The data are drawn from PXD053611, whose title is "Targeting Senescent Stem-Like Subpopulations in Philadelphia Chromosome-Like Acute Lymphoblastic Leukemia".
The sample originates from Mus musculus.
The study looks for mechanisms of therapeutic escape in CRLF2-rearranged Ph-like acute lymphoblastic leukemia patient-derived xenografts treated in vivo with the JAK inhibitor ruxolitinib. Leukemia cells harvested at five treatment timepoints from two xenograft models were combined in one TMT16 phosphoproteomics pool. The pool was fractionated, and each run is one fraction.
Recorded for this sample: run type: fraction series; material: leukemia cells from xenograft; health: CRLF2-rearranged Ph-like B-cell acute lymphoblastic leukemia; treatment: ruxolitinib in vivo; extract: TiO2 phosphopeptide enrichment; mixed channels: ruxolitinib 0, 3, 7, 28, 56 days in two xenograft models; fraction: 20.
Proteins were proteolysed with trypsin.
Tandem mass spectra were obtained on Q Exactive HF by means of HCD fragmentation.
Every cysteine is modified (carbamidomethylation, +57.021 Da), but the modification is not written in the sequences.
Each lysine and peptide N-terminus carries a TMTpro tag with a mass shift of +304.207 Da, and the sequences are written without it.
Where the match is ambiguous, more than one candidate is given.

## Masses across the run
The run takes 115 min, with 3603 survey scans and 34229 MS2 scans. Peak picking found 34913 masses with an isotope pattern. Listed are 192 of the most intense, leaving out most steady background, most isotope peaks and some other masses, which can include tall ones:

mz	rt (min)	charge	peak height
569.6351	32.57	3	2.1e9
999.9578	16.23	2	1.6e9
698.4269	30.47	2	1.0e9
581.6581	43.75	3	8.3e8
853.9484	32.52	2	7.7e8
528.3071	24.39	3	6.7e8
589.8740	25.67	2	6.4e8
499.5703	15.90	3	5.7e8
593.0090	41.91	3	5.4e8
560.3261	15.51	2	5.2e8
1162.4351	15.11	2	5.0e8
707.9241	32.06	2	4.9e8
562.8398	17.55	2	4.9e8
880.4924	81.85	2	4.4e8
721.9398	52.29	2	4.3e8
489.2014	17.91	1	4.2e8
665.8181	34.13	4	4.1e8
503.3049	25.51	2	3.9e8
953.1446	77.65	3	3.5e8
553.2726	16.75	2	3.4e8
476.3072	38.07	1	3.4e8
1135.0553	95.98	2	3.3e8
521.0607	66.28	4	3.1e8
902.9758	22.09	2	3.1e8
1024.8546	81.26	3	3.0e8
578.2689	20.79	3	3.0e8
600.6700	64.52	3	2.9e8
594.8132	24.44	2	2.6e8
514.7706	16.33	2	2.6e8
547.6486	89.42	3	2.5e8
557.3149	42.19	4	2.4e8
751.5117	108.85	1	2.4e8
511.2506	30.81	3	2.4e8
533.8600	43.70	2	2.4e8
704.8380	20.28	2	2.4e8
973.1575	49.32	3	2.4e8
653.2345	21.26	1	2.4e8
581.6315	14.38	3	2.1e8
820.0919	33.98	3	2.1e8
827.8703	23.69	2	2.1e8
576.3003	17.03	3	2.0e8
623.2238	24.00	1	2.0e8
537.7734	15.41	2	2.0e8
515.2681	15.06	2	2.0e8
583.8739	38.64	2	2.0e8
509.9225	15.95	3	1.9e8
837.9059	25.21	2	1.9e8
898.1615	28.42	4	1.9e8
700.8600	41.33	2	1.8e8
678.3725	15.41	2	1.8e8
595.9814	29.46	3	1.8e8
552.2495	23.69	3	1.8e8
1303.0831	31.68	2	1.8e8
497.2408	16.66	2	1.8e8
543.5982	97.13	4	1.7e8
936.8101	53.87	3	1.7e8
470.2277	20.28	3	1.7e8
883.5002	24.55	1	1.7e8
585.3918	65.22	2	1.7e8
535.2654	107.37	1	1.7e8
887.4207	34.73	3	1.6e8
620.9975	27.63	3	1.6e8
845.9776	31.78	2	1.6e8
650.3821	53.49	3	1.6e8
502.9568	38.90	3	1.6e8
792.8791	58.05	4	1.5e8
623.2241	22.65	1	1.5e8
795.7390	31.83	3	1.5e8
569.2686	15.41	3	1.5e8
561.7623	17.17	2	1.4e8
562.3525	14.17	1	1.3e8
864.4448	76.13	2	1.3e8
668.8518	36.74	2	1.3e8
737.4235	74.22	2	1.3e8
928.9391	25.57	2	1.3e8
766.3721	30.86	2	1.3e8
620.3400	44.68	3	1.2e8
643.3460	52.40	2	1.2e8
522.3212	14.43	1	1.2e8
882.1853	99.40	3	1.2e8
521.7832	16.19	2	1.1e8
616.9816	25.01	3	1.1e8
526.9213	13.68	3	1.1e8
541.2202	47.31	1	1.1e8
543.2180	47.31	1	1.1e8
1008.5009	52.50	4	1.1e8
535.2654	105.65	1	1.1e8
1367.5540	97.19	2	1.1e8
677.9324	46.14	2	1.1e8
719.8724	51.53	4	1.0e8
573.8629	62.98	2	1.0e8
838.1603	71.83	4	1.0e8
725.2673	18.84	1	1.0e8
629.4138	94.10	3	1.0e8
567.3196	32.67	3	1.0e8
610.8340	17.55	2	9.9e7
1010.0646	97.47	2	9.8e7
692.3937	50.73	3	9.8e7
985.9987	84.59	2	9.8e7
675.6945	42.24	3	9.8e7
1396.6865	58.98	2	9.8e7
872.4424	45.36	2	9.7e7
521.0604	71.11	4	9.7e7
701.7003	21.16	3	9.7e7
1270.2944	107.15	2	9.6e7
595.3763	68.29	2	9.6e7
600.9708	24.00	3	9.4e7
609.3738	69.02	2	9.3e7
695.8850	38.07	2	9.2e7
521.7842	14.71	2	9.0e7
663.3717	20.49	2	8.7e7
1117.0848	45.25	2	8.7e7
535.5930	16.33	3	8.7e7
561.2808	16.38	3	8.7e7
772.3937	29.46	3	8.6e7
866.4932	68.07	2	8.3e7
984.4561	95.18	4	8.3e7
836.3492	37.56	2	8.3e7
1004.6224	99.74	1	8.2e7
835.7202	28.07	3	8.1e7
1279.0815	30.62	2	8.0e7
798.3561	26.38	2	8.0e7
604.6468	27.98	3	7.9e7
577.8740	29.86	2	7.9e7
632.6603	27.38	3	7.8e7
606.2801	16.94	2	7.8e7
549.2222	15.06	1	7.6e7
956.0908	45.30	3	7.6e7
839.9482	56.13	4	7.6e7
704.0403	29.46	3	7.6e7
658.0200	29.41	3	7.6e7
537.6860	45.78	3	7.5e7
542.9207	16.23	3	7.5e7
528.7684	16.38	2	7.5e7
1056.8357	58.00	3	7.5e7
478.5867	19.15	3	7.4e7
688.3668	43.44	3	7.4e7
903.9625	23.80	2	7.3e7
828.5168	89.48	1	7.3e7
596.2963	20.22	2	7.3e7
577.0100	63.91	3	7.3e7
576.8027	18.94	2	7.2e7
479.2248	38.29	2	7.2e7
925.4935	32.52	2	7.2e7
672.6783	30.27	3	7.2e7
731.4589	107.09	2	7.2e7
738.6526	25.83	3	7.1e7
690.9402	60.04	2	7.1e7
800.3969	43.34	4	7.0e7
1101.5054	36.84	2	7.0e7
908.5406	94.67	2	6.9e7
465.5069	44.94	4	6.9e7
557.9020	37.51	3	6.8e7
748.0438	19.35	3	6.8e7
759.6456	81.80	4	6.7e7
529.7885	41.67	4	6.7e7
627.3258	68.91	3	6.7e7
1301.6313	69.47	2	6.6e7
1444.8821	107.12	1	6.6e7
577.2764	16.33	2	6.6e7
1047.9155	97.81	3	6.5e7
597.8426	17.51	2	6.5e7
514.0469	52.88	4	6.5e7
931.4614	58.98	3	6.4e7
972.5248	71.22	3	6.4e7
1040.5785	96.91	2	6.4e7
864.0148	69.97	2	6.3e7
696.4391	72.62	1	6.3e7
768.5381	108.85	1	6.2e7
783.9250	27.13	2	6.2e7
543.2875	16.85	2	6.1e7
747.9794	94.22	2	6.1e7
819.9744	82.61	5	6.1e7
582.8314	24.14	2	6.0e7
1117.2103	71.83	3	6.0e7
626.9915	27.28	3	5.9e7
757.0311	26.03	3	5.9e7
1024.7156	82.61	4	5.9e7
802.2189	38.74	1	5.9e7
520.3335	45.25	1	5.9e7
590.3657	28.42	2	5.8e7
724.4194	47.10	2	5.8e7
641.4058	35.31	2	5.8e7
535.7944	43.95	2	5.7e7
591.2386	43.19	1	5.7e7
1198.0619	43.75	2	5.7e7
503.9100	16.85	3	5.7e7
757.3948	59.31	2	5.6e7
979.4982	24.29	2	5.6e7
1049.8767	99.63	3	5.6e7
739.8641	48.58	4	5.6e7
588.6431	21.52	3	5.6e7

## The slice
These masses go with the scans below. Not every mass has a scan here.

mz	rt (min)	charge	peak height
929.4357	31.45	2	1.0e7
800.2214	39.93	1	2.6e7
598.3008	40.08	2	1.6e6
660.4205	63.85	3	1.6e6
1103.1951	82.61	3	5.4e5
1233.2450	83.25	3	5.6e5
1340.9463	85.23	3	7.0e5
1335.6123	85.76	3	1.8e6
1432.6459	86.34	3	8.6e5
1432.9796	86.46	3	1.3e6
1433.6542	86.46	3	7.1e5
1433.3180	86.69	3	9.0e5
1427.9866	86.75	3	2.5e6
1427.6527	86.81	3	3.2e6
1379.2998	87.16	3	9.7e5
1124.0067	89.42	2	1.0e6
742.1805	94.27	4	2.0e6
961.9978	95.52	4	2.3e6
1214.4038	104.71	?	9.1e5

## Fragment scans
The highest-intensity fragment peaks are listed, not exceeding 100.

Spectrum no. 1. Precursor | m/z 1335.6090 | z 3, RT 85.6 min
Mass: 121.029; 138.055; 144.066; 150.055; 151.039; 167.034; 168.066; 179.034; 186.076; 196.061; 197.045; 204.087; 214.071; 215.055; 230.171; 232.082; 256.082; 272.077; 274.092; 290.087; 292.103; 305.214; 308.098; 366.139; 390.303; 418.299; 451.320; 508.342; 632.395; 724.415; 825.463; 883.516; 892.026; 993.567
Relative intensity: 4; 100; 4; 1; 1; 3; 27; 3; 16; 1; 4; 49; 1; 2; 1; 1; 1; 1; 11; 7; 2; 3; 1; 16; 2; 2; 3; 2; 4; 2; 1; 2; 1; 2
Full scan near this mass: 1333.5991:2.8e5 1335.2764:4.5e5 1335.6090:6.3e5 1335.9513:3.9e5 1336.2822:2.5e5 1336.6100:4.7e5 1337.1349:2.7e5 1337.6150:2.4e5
What each peak is:
ion	m/z
HexNAc fragment	138.055
HexNAc fragment	144.066
HexNAc-2H2O	168.066
HexNAc-H2O	186.076
HexNAc	204.087
NeuAc-H2O	274.092
NeuGc-H2O	290.087
NeuAc	292.103
cleaved tag	305.214
NeuGc	308.098
HexHexNAc	366.139
a1	390.303
b1	418.299
y1	451.320
y2	508.342
b3	632.395
y4	724.415
y5	825.463
Y0^2	892.026
Y1^2	993.567
Rank 1: IVDVN(HexNAc4Hex5NeuAc1NeuGc1)LTSEGK as its M+1 isotope (90%)

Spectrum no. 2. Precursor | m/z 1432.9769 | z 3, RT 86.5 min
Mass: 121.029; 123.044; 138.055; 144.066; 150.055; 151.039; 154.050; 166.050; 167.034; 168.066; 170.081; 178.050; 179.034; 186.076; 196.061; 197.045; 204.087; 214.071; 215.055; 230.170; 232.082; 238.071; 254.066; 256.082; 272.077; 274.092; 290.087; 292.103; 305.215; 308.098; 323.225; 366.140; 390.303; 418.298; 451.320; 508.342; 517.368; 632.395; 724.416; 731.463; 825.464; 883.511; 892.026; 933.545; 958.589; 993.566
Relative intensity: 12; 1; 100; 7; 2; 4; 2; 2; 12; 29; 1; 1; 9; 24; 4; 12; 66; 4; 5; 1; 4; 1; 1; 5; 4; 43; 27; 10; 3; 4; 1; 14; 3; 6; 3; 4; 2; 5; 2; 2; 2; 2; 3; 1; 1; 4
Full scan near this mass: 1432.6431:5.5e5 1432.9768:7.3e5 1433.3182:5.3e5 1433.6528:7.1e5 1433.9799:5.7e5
What each peak is:
ion	m/z
HexNAc fragment	138.055
HexNAc fragment	144.066
HexNAc-2H2O	168.066
HexNAc-H2O	186.076
HexNAc	204.087
NeuAc-H2O	274.092
NeuGc-H2O	290.087
NeuAc	292.103
cleaved tag	305.215
NeuGc	308.098
HexHexNAc	366.140
a1	390.303
b1	418.298
y1	451.320
y2	508.342
b2	517.368
b3	632.395
y4	724.416
b4	731.463
y5	825.464
Y0^2	892.026
b6	958.589
Y1^2	993.566
Rank 1: IVDVN(HexNAc4Hex5NeuAc2NeuGc1)LTSEGK as its M+2 isotope (90%)

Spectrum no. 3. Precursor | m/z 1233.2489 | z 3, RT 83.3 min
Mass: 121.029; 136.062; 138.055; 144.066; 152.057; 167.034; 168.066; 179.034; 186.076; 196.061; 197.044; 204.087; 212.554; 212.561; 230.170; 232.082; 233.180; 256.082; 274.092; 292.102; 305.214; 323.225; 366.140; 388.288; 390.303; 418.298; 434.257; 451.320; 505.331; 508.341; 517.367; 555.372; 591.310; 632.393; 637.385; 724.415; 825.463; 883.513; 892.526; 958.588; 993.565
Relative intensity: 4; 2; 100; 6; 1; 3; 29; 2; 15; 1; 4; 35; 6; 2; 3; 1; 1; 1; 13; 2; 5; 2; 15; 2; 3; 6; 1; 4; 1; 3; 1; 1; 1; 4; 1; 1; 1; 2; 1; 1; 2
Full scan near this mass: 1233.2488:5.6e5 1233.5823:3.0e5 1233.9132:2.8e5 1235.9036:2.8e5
What each peak is: none made
Rank 1: not identified

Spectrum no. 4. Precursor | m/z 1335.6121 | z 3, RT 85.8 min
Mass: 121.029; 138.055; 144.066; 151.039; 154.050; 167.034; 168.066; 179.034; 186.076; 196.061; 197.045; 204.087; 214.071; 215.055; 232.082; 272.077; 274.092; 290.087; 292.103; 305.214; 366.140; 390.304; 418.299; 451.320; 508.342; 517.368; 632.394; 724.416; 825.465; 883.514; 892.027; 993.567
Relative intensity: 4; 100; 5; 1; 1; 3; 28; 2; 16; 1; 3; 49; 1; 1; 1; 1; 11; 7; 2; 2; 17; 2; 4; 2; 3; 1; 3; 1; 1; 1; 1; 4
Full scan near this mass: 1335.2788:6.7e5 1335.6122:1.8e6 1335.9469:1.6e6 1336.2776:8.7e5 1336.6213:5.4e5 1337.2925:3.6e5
What each peak is:
ion	m/z
HexNAc fragment	138.055
HexNAc fragment	144.066
HexNAc-2H2O	168.066
HexNAc-H2O	186.076
HexNAc	204.087
NeuAc-H2O	274.092
NeuAc	292.103
cleaved tag	305.214
HexHexNAc	366.140
a1	390.304
b1	418.299
y1	451.320
y2	508.342
b2	517.368
b3	632.394
y4	724.416
y5	825.465
Y0^2	892.027
Y1^2	993.567
Rank 1: IVDVNLTSEGK with an N-glycan of about 2222 Da, composition not settled (90%)

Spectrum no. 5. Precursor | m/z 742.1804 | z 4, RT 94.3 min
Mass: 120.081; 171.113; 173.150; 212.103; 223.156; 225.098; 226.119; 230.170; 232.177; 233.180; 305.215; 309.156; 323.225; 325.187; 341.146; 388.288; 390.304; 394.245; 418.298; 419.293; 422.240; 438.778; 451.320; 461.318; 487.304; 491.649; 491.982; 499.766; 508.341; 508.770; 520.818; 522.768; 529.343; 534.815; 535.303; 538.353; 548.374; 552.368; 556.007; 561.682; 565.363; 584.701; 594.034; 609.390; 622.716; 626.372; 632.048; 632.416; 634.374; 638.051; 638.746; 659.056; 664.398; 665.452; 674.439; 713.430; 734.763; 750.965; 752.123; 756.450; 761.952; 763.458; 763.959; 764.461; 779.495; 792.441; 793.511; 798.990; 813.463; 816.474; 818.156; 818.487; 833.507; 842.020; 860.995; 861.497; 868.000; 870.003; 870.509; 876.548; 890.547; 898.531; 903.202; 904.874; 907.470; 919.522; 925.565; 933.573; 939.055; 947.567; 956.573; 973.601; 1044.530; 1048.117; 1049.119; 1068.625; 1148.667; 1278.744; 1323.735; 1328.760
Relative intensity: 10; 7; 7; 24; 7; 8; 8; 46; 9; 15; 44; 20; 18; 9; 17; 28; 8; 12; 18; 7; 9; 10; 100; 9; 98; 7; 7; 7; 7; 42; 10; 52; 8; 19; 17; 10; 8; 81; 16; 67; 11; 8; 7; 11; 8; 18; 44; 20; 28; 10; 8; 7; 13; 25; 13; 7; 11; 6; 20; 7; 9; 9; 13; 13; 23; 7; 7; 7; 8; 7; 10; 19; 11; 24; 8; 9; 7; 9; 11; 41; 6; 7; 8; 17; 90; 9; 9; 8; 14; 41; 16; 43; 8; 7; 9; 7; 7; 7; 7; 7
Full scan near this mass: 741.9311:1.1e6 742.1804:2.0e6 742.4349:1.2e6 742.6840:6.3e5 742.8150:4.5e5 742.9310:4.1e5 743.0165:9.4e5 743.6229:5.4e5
What each peak is:
ion	m/z
cleaved tag	305.215
internal PNP	309.156
internal PNL	325.187
internal PPNL	422.240
y5^2	438.778
y1	451.320
b1	461.318
y6^2	487.304
b7^2	534.815
y2	552.368
y3	665.452
b3	674.439
b8^2	750.965
y4	779.495
b9-NH3^2	798.990
b10-H3PO4^2	842.020
y5	876.548
b11-H3PO4^2	890.547
b12-H3PO4^2	947.567
y6-NH3	956.573
y6	973.601
b7	1068.625
Rank 1: RGRPPAEKLS(ph)PNPPNLTK as its M+1 isotope (99%)

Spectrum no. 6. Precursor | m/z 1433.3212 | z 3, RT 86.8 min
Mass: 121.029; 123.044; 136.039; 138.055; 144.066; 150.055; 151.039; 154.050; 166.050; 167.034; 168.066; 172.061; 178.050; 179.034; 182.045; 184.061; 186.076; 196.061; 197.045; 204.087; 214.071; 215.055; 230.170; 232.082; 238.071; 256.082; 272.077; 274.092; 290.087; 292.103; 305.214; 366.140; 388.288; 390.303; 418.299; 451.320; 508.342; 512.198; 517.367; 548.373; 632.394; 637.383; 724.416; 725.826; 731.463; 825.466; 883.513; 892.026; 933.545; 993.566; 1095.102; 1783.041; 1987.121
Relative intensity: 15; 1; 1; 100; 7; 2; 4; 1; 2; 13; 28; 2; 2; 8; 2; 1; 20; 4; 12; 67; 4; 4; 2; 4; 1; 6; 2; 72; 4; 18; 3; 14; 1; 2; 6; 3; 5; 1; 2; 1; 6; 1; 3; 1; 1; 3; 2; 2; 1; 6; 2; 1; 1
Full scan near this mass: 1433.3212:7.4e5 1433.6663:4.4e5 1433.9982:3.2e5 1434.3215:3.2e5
What each peak is:
ion	m/z
HexNAc fragment	138.055
HexNAc fragment	144.066
HexNAc-2H2O	168.066
HexNAc-H2O	186.076
HexNAc	204.087
NeuAc-H2O	274.092
NeuAc	292.103
cleaved tag	305.214
HexHexNAc	366.140
a1	390.303
b1	418.299
y1	451.320
y2	508.342
HexHexNAcFuc	512.198
b2	517.367
b3	632.394
y3	637.383
y4	724.416
b4	731.463
y5	825.466
Y0^2	892.026
Y1^2	993.566
Y2^2	1095.102
Y0	1783.041
Rank 1: IVDVN(HexNAc4Hex6Fuc1NeuAc2)LTSEGK as its M+2 isotope (90%)

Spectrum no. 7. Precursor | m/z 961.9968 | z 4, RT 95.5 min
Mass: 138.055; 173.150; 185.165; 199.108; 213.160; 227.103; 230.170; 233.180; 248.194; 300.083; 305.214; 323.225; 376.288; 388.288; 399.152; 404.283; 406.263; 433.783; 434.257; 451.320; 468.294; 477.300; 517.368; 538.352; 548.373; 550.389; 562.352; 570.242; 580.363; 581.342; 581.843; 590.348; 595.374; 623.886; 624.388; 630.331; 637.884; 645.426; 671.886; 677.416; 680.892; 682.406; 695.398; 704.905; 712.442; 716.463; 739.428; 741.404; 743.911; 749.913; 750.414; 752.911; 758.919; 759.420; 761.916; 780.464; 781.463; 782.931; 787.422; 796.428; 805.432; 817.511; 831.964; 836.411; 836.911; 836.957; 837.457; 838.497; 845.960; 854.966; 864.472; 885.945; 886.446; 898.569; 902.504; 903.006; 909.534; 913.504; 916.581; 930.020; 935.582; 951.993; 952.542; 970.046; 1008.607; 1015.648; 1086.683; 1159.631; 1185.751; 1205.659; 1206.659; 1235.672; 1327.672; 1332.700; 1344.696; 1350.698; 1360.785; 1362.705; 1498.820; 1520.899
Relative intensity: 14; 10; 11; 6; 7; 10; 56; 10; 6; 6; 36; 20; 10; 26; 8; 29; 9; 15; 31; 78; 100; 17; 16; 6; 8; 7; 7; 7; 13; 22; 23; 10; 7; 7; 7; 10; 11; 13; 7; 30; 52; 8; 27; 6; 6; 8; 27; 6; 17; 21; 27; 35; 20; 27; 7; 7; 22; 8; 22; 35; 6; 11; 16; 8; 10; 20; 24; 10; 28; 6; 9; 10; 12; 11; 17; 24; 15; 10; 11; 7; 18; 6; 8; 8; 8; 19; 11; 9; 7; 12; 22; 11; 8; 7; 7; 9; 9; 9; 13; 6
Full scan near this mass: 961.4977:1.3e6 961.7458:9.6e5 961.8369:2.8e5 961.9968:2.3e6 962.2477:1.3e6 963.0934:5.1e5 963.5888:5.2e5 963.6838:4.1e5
What each peak is:
ion	m/z
cleaved tag	305.214
a1	406.263
b2^2	433.783
b1	434.257
y1	451.320
b3-H3PO4^2	468.294
y2-H2O	562.352
internal PEIDD	570.242
y2	580.363
b5-H3PO4^2	581.342
y7^2	581.843
b5^2	630.331
b6-H3PO4^2	637.884
y9-H2O^2	671.886
y3	677.416
y9^2	680.892
b7-H3PO4^2	695.398
b8-H3PO4^2	752.911
y11-H3PO4^2	758.919
y11-H3PO4^2 isotope	759.420
b9-H3PO4^2	796.428
b9-H2O^2	836.411
b9-H2O^2 isotope	836.911
b10-H3PO4^2	845.960
b10-H2O^2	885.945
b10-H2O^2 isotope	886.446
b11-H3PO4^2	902.504
b11-H3PO4^2 isotope	903.006
b3-H3PO4	935.582
y9	1360.785
Rank 1: EKS(ph)PEIDDSVIVIDSS(ph)PTSIREPEK as its M+2 isotope (85%); alternatively EKS(ph)PEIDDSVIVIDS(ph)SPTSIREPEK as its M+2 isotope (15%)

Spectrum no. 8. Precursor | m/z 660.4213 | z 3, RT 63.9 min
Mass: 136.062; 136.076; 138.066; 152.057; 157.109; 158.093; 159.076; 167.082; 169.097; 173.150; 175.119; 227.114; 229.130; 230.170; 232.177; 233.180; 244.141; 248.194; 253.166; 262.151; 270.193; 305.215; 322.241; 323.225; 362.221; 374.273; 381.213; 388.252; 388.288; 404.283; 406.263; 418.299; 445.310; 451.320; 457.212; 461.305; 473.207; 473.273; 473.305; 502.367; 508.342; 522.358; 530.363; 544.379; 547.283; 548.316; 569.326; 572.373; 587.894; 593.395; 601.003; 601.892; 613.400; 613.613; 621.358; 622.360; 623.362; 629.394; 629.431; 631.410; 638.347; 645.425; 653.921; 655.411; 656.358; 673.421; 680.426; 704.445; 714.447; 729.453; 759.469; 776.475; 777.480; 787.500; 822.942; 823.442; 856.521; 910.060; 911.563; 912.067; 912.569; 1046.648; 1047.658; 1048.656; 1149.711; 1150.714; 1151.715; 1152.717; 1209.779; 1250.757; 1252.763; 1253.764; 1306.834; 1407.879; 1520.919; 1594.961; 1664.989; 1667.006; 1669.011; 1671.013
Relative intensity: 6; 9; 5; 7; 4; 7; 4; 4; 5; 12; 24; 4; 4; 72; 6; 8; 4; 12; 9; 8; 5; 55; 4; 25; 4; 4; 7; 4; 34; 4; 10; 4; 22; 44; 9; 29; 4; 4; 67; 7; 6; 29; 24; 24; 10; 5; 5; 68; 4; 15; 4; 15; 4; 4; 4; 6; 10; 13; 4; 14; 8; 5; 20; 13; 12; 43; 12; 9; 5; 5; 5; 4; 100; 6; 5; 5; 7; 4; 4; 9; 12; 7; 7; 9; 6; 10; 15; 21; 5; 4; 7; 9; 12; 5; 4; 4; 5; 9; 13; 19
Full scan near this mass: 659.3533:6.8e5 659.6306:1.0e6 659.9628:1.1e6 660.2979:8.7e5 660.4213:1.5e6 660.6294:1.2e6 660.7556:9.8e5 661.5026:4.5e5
What each peak is:
ion	m/z
internal SA	159.076
y2-NH3^2	253.166
cleaved tag	305.215
a1	374.273
a2	445.310
y1	451.320
b2	473.305
internal PK-CO	502.367
y2	522.358
internal PK	530.363
a3	544.379
b3	572.373
y3	593.395
b6^2	601.892
internal TPK-H2O	613.400
internal TPK	631.410
a4	645.425
y7^2	653.921
b4-H2O	655.411
b4	673.421
y4	680.426
y8^2	704.445
internal PKPS	714.447
b9^2	729.453
y5-H2O	759.469
y5	777.480
internal PKPSAA	856.521
y6	1209.779
y7	1306.834
y8	1407.879
Rank 1: PAVTPKPSAAK (99%)

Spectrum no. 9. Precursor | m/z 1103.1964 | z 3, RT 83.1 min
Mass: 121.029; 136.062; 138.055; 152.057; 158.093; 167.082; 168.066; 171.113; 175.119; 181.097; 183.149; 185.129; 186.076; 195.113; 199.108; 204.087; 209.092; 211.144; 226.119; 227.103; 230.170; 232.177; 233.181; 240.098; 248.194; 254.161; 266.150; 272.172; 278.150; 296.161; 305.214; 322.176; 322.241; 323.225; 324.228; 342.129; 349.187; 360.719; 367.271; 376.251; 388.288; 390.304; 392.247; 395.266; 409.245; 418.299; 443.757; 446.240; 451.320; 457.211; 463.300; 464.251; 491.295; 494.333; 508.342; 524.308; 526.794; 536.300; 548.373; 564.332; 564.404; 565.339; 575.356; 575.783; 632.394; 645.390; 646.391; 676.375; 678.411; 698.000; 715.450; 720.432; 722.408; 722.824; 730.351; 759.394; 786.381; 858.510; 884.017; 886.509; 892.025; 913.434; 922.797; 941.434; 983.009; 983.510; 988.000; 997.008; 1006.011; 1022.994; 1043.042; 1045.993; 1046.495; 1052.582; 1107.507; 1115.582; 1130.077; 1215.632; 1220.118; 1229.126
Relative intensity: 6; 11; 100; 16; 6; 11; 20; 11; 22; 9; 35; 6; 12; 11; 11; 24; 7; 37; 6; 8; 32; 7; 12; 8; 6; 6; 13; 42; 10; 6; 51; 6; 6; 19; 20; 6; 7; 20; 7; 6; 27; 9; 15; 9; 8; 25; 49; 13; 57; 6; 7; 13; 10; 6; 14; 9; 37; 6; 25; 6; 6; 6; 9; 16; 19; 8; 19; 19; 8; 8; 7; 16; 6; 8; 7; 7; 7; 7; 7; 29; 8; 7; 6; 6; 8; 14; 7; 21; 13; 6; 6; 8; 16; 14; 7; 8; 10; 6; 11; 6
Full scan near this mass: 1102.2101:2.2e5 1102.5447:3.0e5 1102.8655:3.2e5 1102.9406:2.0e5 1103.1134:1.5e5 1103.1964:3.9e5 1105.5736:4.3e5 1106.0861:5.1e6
What each peak is: none made
Rank 1: not identified

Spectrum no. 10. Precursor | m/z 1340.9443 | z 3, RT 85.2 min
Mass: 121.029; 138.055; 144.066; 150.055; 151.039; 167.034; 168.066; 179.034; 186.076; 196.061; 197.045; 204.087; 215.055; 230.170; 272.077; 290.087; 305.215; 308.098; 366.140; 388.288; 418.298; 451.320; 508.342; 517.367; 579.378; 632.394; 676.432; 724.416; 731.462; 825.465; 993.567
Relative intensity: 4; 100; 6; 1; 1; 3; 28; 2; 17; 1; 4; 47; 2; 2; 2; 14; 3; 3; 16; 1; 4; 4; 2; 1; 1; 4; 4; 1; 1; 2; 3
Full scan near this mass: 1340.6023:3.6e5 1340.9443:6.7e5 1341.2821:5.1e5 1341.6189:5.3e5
What each peak is: none made
Rank 1: unassigned

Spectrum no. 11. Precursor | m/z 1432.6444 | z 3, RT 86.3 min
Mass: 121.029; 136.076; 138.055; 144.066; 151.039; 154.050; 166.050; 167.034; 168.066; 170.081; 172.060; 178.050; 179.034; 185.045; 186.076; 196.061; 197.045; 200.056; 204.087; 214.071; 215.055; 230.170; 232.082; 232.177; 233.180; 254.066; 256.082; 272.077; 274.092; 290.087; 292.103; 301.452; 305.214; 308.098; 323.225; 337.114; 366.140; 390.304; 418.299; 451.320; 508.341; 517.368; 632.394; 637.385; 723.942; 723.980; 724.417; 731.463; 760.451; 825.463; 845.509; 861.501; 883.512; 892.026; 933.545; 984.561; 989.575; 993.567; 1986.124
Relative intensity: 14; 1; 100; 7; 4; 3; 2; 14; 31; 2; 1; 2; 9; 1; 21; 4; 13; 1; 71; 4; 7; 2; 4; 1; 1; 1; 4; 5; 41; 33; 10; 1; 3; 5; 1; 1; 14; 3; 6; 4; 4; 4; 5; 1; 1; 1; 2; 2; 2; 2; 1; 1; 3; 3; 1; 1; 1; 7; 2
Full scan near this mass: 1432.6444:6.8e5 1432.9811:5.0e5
What each peak is:
ion	m/z
HexNAc fragment	138.055
HexNAc fragment	144.066
HexNAc-2H2O	168.066
HexNAc-H2O	186.076
HexNAc	204.087
NeuAc-H2O	274.092
NeuGc-H2O	290.087
NeuAc	292.103
cleaved tag	305.214
NeuGc	308.098
HexHexNAc	366.140
a1	390.304
b1	418.299
y1	451.320
y2	508.341
b2	517.368
b3	632.394
y3	637.385
y4	724.417
b4	731.463
y5	825.463
b5	845.509
Y0^2	892.026
Y1^2	993.567
Y1	1986.124
Rank 1: IVDVN(HexNAc4Hex5NeuAc2NeuGc1)LTSEGK as its M+1 isotope (90%)

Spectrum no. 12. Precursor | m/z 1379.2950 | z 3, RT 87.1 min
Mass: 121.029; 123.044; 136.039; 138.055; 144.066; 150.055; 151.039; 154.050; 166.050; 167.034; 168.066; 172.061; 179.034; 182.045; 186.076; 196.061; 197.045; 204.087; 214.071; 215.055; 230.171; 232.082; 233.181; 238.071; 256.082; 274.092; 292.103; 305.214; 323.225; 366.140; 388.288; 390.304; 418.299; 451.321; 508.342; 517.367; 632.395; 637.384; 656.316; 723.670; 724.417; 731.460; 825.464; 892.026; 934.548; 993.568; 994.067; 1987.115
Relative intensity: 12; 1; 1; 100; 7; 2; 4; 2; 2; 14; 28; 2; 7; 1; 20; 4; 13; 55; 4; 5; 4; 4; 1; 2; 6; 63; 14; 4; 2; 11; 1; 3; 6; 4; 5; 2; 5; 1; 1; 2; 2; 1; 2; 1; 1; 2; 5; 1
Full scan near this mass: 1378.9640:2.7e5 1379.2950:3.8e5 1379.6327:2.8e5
What each peak is:
ion	m/z
HexNAc fragment	138.055
HexNAc fragment	144.066
HexNAc-2H2O	168.066
HexNAc-H2O	186.076
HexNAc	204.087
cleaved tag	305.214
HexHexNAc	366.140
a1	390.304
b1	418.299
y1	451.321
y2	508.342
b2	517.367
b3	632.395
y3	637.384
y4	724.417
b4	731.460
y5	825.464
Y0^2	892.026
Y1^2	993.568
Y1^2 isotope	994.067
Rank 1: IVDVNLTSEGK carrying about 2353 Da of N-glycan of unsettled composition (90%)

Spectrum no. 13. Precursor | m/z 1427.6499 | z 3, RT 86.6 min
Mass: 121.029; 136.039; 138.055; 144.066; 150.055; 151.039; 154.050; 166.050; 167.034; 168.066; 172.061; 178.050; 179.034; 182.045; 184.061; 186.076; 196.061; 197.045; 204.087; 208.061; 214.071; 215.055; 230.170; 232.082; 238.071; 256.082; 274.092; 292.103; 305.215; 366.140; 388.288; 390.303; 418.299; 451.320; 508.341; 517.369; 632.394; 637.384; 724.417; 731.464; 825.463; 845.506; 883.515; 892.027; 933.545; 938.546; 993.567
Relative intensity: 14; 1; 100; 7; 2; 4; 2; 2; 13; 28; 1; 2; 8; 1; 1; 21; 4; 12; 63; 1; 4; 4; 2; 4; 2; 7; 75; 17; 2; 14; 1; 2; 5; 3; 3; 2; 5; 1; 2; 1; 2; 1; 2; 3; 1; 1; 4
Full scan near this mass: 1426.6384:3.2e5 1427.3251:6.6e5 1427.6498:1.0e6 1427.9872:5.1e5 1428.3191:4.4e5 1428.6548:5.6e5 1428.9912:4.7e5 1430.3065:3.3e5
What each peak is:
ion	m/z
HexNAc fragment	138.055
HexNAc fragment	144.066
HexNAc-2H2O	168.066
HexNAc-H2O	186.076
HexNAc	204.087
NeuAc-H2O	274.092
NeuAc	292.103
cleaved tag	305.215
HexHexNAc	366.140
a1	390.303
b1	418.299
y1	451.320
y2	508.341
b2	517.369
b3	632.394
y3	637.384
y4	724.417
b4	731.464
y5	825.463
b5	845.506
Y0^2	892.027
y6	938.546
Y1^2	993.567
Rank 1: IVDVN(HexNAc4Hex5NeuAc3)LTSEGK as its M+2 isotope (90%)

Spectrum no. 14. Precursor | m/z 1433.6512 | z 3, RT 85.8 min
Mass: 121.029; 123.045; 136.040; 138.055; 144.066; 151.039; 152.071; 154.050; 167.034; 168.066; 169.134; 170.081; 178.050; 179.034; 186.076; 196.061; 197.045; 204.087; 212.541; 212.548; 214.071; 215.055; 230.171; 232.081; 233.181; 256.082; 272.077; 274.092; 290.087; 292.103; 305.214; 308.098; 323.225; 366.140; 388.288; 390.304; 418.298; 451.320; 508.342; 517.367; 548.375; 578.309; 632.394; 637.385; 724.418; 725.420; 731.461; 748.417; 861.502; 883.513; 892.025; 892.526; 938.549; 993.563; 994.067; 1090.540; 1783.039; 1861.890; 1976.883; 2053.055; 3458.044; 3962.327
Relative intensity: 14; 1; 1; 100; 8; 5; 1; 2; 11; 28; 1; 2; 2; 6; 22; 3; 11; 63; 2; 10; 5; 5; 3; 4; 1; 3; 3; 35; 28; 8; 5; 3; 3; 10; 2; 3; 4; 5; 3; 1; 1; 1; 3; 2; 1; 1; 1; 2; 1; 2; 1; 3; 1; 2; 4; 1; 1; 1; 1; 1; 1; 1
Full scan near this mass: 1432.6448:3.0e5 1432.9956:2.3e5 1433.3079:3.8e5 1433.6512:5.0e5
What each peak is:
ion	m/z
HexNAc fragment	138.055
HexNAc fragment	144.066
HexNAc-2H2O	168.066
HexNAc-H2O	186.076
HexNAc	204.087
cleaved tag	305.214
HexHexNAc	366.140
a1	390.304
b1	418.298
y1	451.320
y2	508.342
b2	517.367
b3	632.394
y3	637.385
y4	724.418
b4	731.461
Y0^2	892.025
Y0^2 isotope	892.526
y6	938.549
Y1^2	993.563
Y0	1783.039
Rank 1: IVDVNLTSEGK carrying about 2515 Da of N-glycan of unsettled composition, taking the precursor as the M+1 isotope peak (90%)

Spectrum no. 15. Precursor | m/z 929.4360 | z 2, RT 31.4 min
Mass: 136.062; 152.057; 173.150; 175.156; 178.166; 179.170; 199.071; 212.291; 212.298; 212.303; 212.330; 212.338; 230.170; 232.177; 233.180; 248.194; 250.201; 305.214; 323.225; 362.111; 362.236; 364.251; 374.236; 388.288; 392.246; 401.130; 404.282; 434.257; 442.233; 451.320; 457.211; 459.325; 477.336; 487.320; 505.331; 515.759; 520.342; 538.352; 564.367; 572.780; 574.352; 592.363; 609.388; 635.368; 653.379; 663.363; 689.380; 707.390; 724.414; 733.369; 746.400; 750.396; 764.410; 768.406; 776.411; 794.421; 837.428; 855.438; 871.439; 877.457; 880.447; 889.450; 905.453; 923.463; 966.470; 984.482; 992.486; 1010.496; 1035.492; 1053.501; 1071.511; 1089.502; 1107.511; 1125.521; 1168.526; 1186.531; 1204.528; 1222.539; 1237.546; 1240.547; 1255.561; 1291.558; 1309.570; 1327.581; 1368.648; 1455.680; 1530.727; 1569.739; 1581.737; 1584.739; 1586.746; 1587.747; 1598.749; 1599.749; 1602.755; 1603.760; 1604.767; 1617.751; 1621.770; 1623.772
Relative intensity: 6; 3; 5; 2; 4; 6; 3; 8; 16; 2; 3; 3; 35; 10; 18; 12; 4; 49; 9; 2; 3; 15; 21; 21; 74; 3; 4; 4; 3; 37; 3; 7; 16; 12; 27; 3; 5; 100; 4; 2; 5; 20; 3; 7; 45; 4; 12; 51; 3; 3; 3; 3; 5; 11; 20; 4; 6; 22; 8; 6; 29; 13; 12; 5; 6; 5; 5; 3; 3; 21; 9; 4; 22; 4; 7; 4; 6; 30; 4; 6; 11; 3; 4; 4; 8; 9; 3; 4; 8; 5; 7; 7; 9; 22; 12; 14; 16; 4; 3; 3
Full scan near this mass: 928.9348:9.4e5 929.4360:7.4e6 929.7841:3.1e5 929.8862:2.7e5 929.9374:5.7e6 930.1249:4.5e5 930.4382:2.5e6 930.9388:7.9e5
What each peak is:
ion	m/z
cleaved tag	305.214
a1	364.251
b1	392.246
y1	451.320
a2	477.336
b2-H2O	487.320
b2	505.331
y2-H2O	520.342
y2	538.352
a3	564.367
b3-H2O	574.352
b3	592.363
y3-H2O	635.368
y3	653.379
b4-H2O	689.380
b4	707.390
y4-H2O	750.396
y4	768.406
b5-H2O	776.411
b5	794.421
y5-H3PO4	837.428
parent-H3PO4^2	880.447
b6-H2O	905.453
b6	923.463
y6-H3PO4	966.470
b7-H3PO4	992.486
y7-H3PO4	1053.501
b8-H3PO4	1107.511
y8-H3PO4	1168.526
b9-H3PO4	1222.539
y9-H3PO4	1255.561
b10-H3PO4	1309.570
y10-H3PO4	1368.648
Rank 1: SLSDSES(ph)DDSK (50%); alternatively SLSDS(ph)ESDDSK (45%)

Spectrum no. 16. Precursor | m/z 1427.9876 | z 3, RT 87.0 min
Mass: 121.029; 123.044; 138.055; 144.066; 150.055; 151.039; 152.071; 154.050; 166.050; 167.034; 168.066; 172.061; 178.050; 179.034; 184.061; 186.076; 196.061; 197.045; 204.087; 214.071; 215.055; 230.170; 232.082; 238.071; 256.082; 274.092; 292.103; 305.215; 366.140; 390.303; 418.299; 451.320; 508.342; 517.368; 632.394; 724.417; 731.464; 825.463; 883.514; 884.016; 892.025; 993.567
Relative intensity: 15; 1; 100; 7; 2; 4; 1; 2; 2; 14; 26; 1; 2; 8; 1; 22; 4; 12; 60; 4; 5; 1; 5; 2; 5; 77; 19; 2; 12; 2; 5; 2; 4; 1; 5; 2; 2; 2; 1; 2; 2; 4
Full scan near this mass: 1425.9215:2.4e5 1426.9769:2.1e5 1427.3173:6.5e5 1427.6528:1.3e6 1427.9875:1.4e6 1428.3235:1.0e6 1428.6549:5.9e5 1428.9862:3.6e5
What each peak is:
ion	m/z
HexNAc fragment	138.055
HexNAc fragment	144.066
HexNAc-2H2O	168.066
HexNAc-H2O	186.076
HexNAc	204.087
cleaved tag	305.215
HexHexNAc	366.140
a1	390.303
b1	418.299
y1	451.320
y2	508.342
b2	517.368
b3	632.394
y4	724.417
b4	731.464
y5	825.463
Y0^2	892.025
Y1^2	993.567
Rank 1: IVDVNLTSEGK with an N-glycan of about 2499 Da, composition not settled (90%)

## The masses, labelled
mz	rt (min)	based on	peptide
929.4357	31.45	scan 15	SLSDSES(ph)DDSK (site uncertain)
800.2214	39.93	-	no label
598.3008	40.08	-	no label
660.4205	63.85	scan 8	PAVTPKPSAAK
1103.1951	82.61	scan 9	no label
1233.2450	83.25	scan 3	no label
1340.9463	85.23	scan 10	no label
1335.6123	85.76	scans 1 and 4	IVDVN(HexNAc4Hex5NeuAc1NeuGc1)LTSEGK as its M+1 isotope
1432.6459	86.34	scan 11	IVDVN(HexNAc4Hex5NeuAc2NeuGc1)LTSEGK as its M+1 isotope
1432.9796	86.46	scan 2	IVDVN(HexNAc4Hex5NeuAc2NeuGc1)LTSEGK as its M+2 isotope
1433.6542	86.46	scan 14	IVDVNLTSEGK carrying about 2515 Da of N-glycan of unsettled composition, taking the precursor as the M+1 isotope peak
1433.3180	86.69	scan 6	IVDVN(HexNAc4Hex6Fuc1NeuAc2)LTSEGK as its M+2 isotope
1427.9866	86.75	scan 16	IVDVNLTSEGK carrying about 2499 Da of N-glycan of unsettled composition
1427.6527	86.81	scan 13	IVDVN(HexNAc4Hex5NeuAc3)LTSEGK as its M+2 isotope
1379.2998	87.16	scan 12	IVDVNLTSEGK, glycosylated (about 2353 Da of glycan, composition uncertain)
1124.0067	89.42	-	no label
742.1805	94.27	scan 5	RGRPPAEKLS(ph)PNPPNLTK as its M+1 isotope
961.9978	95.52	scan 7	EKS(ph)PEIDDSVIVIDSS(ph)PTSIREPEK as its M+2 isotope (site uncertain)
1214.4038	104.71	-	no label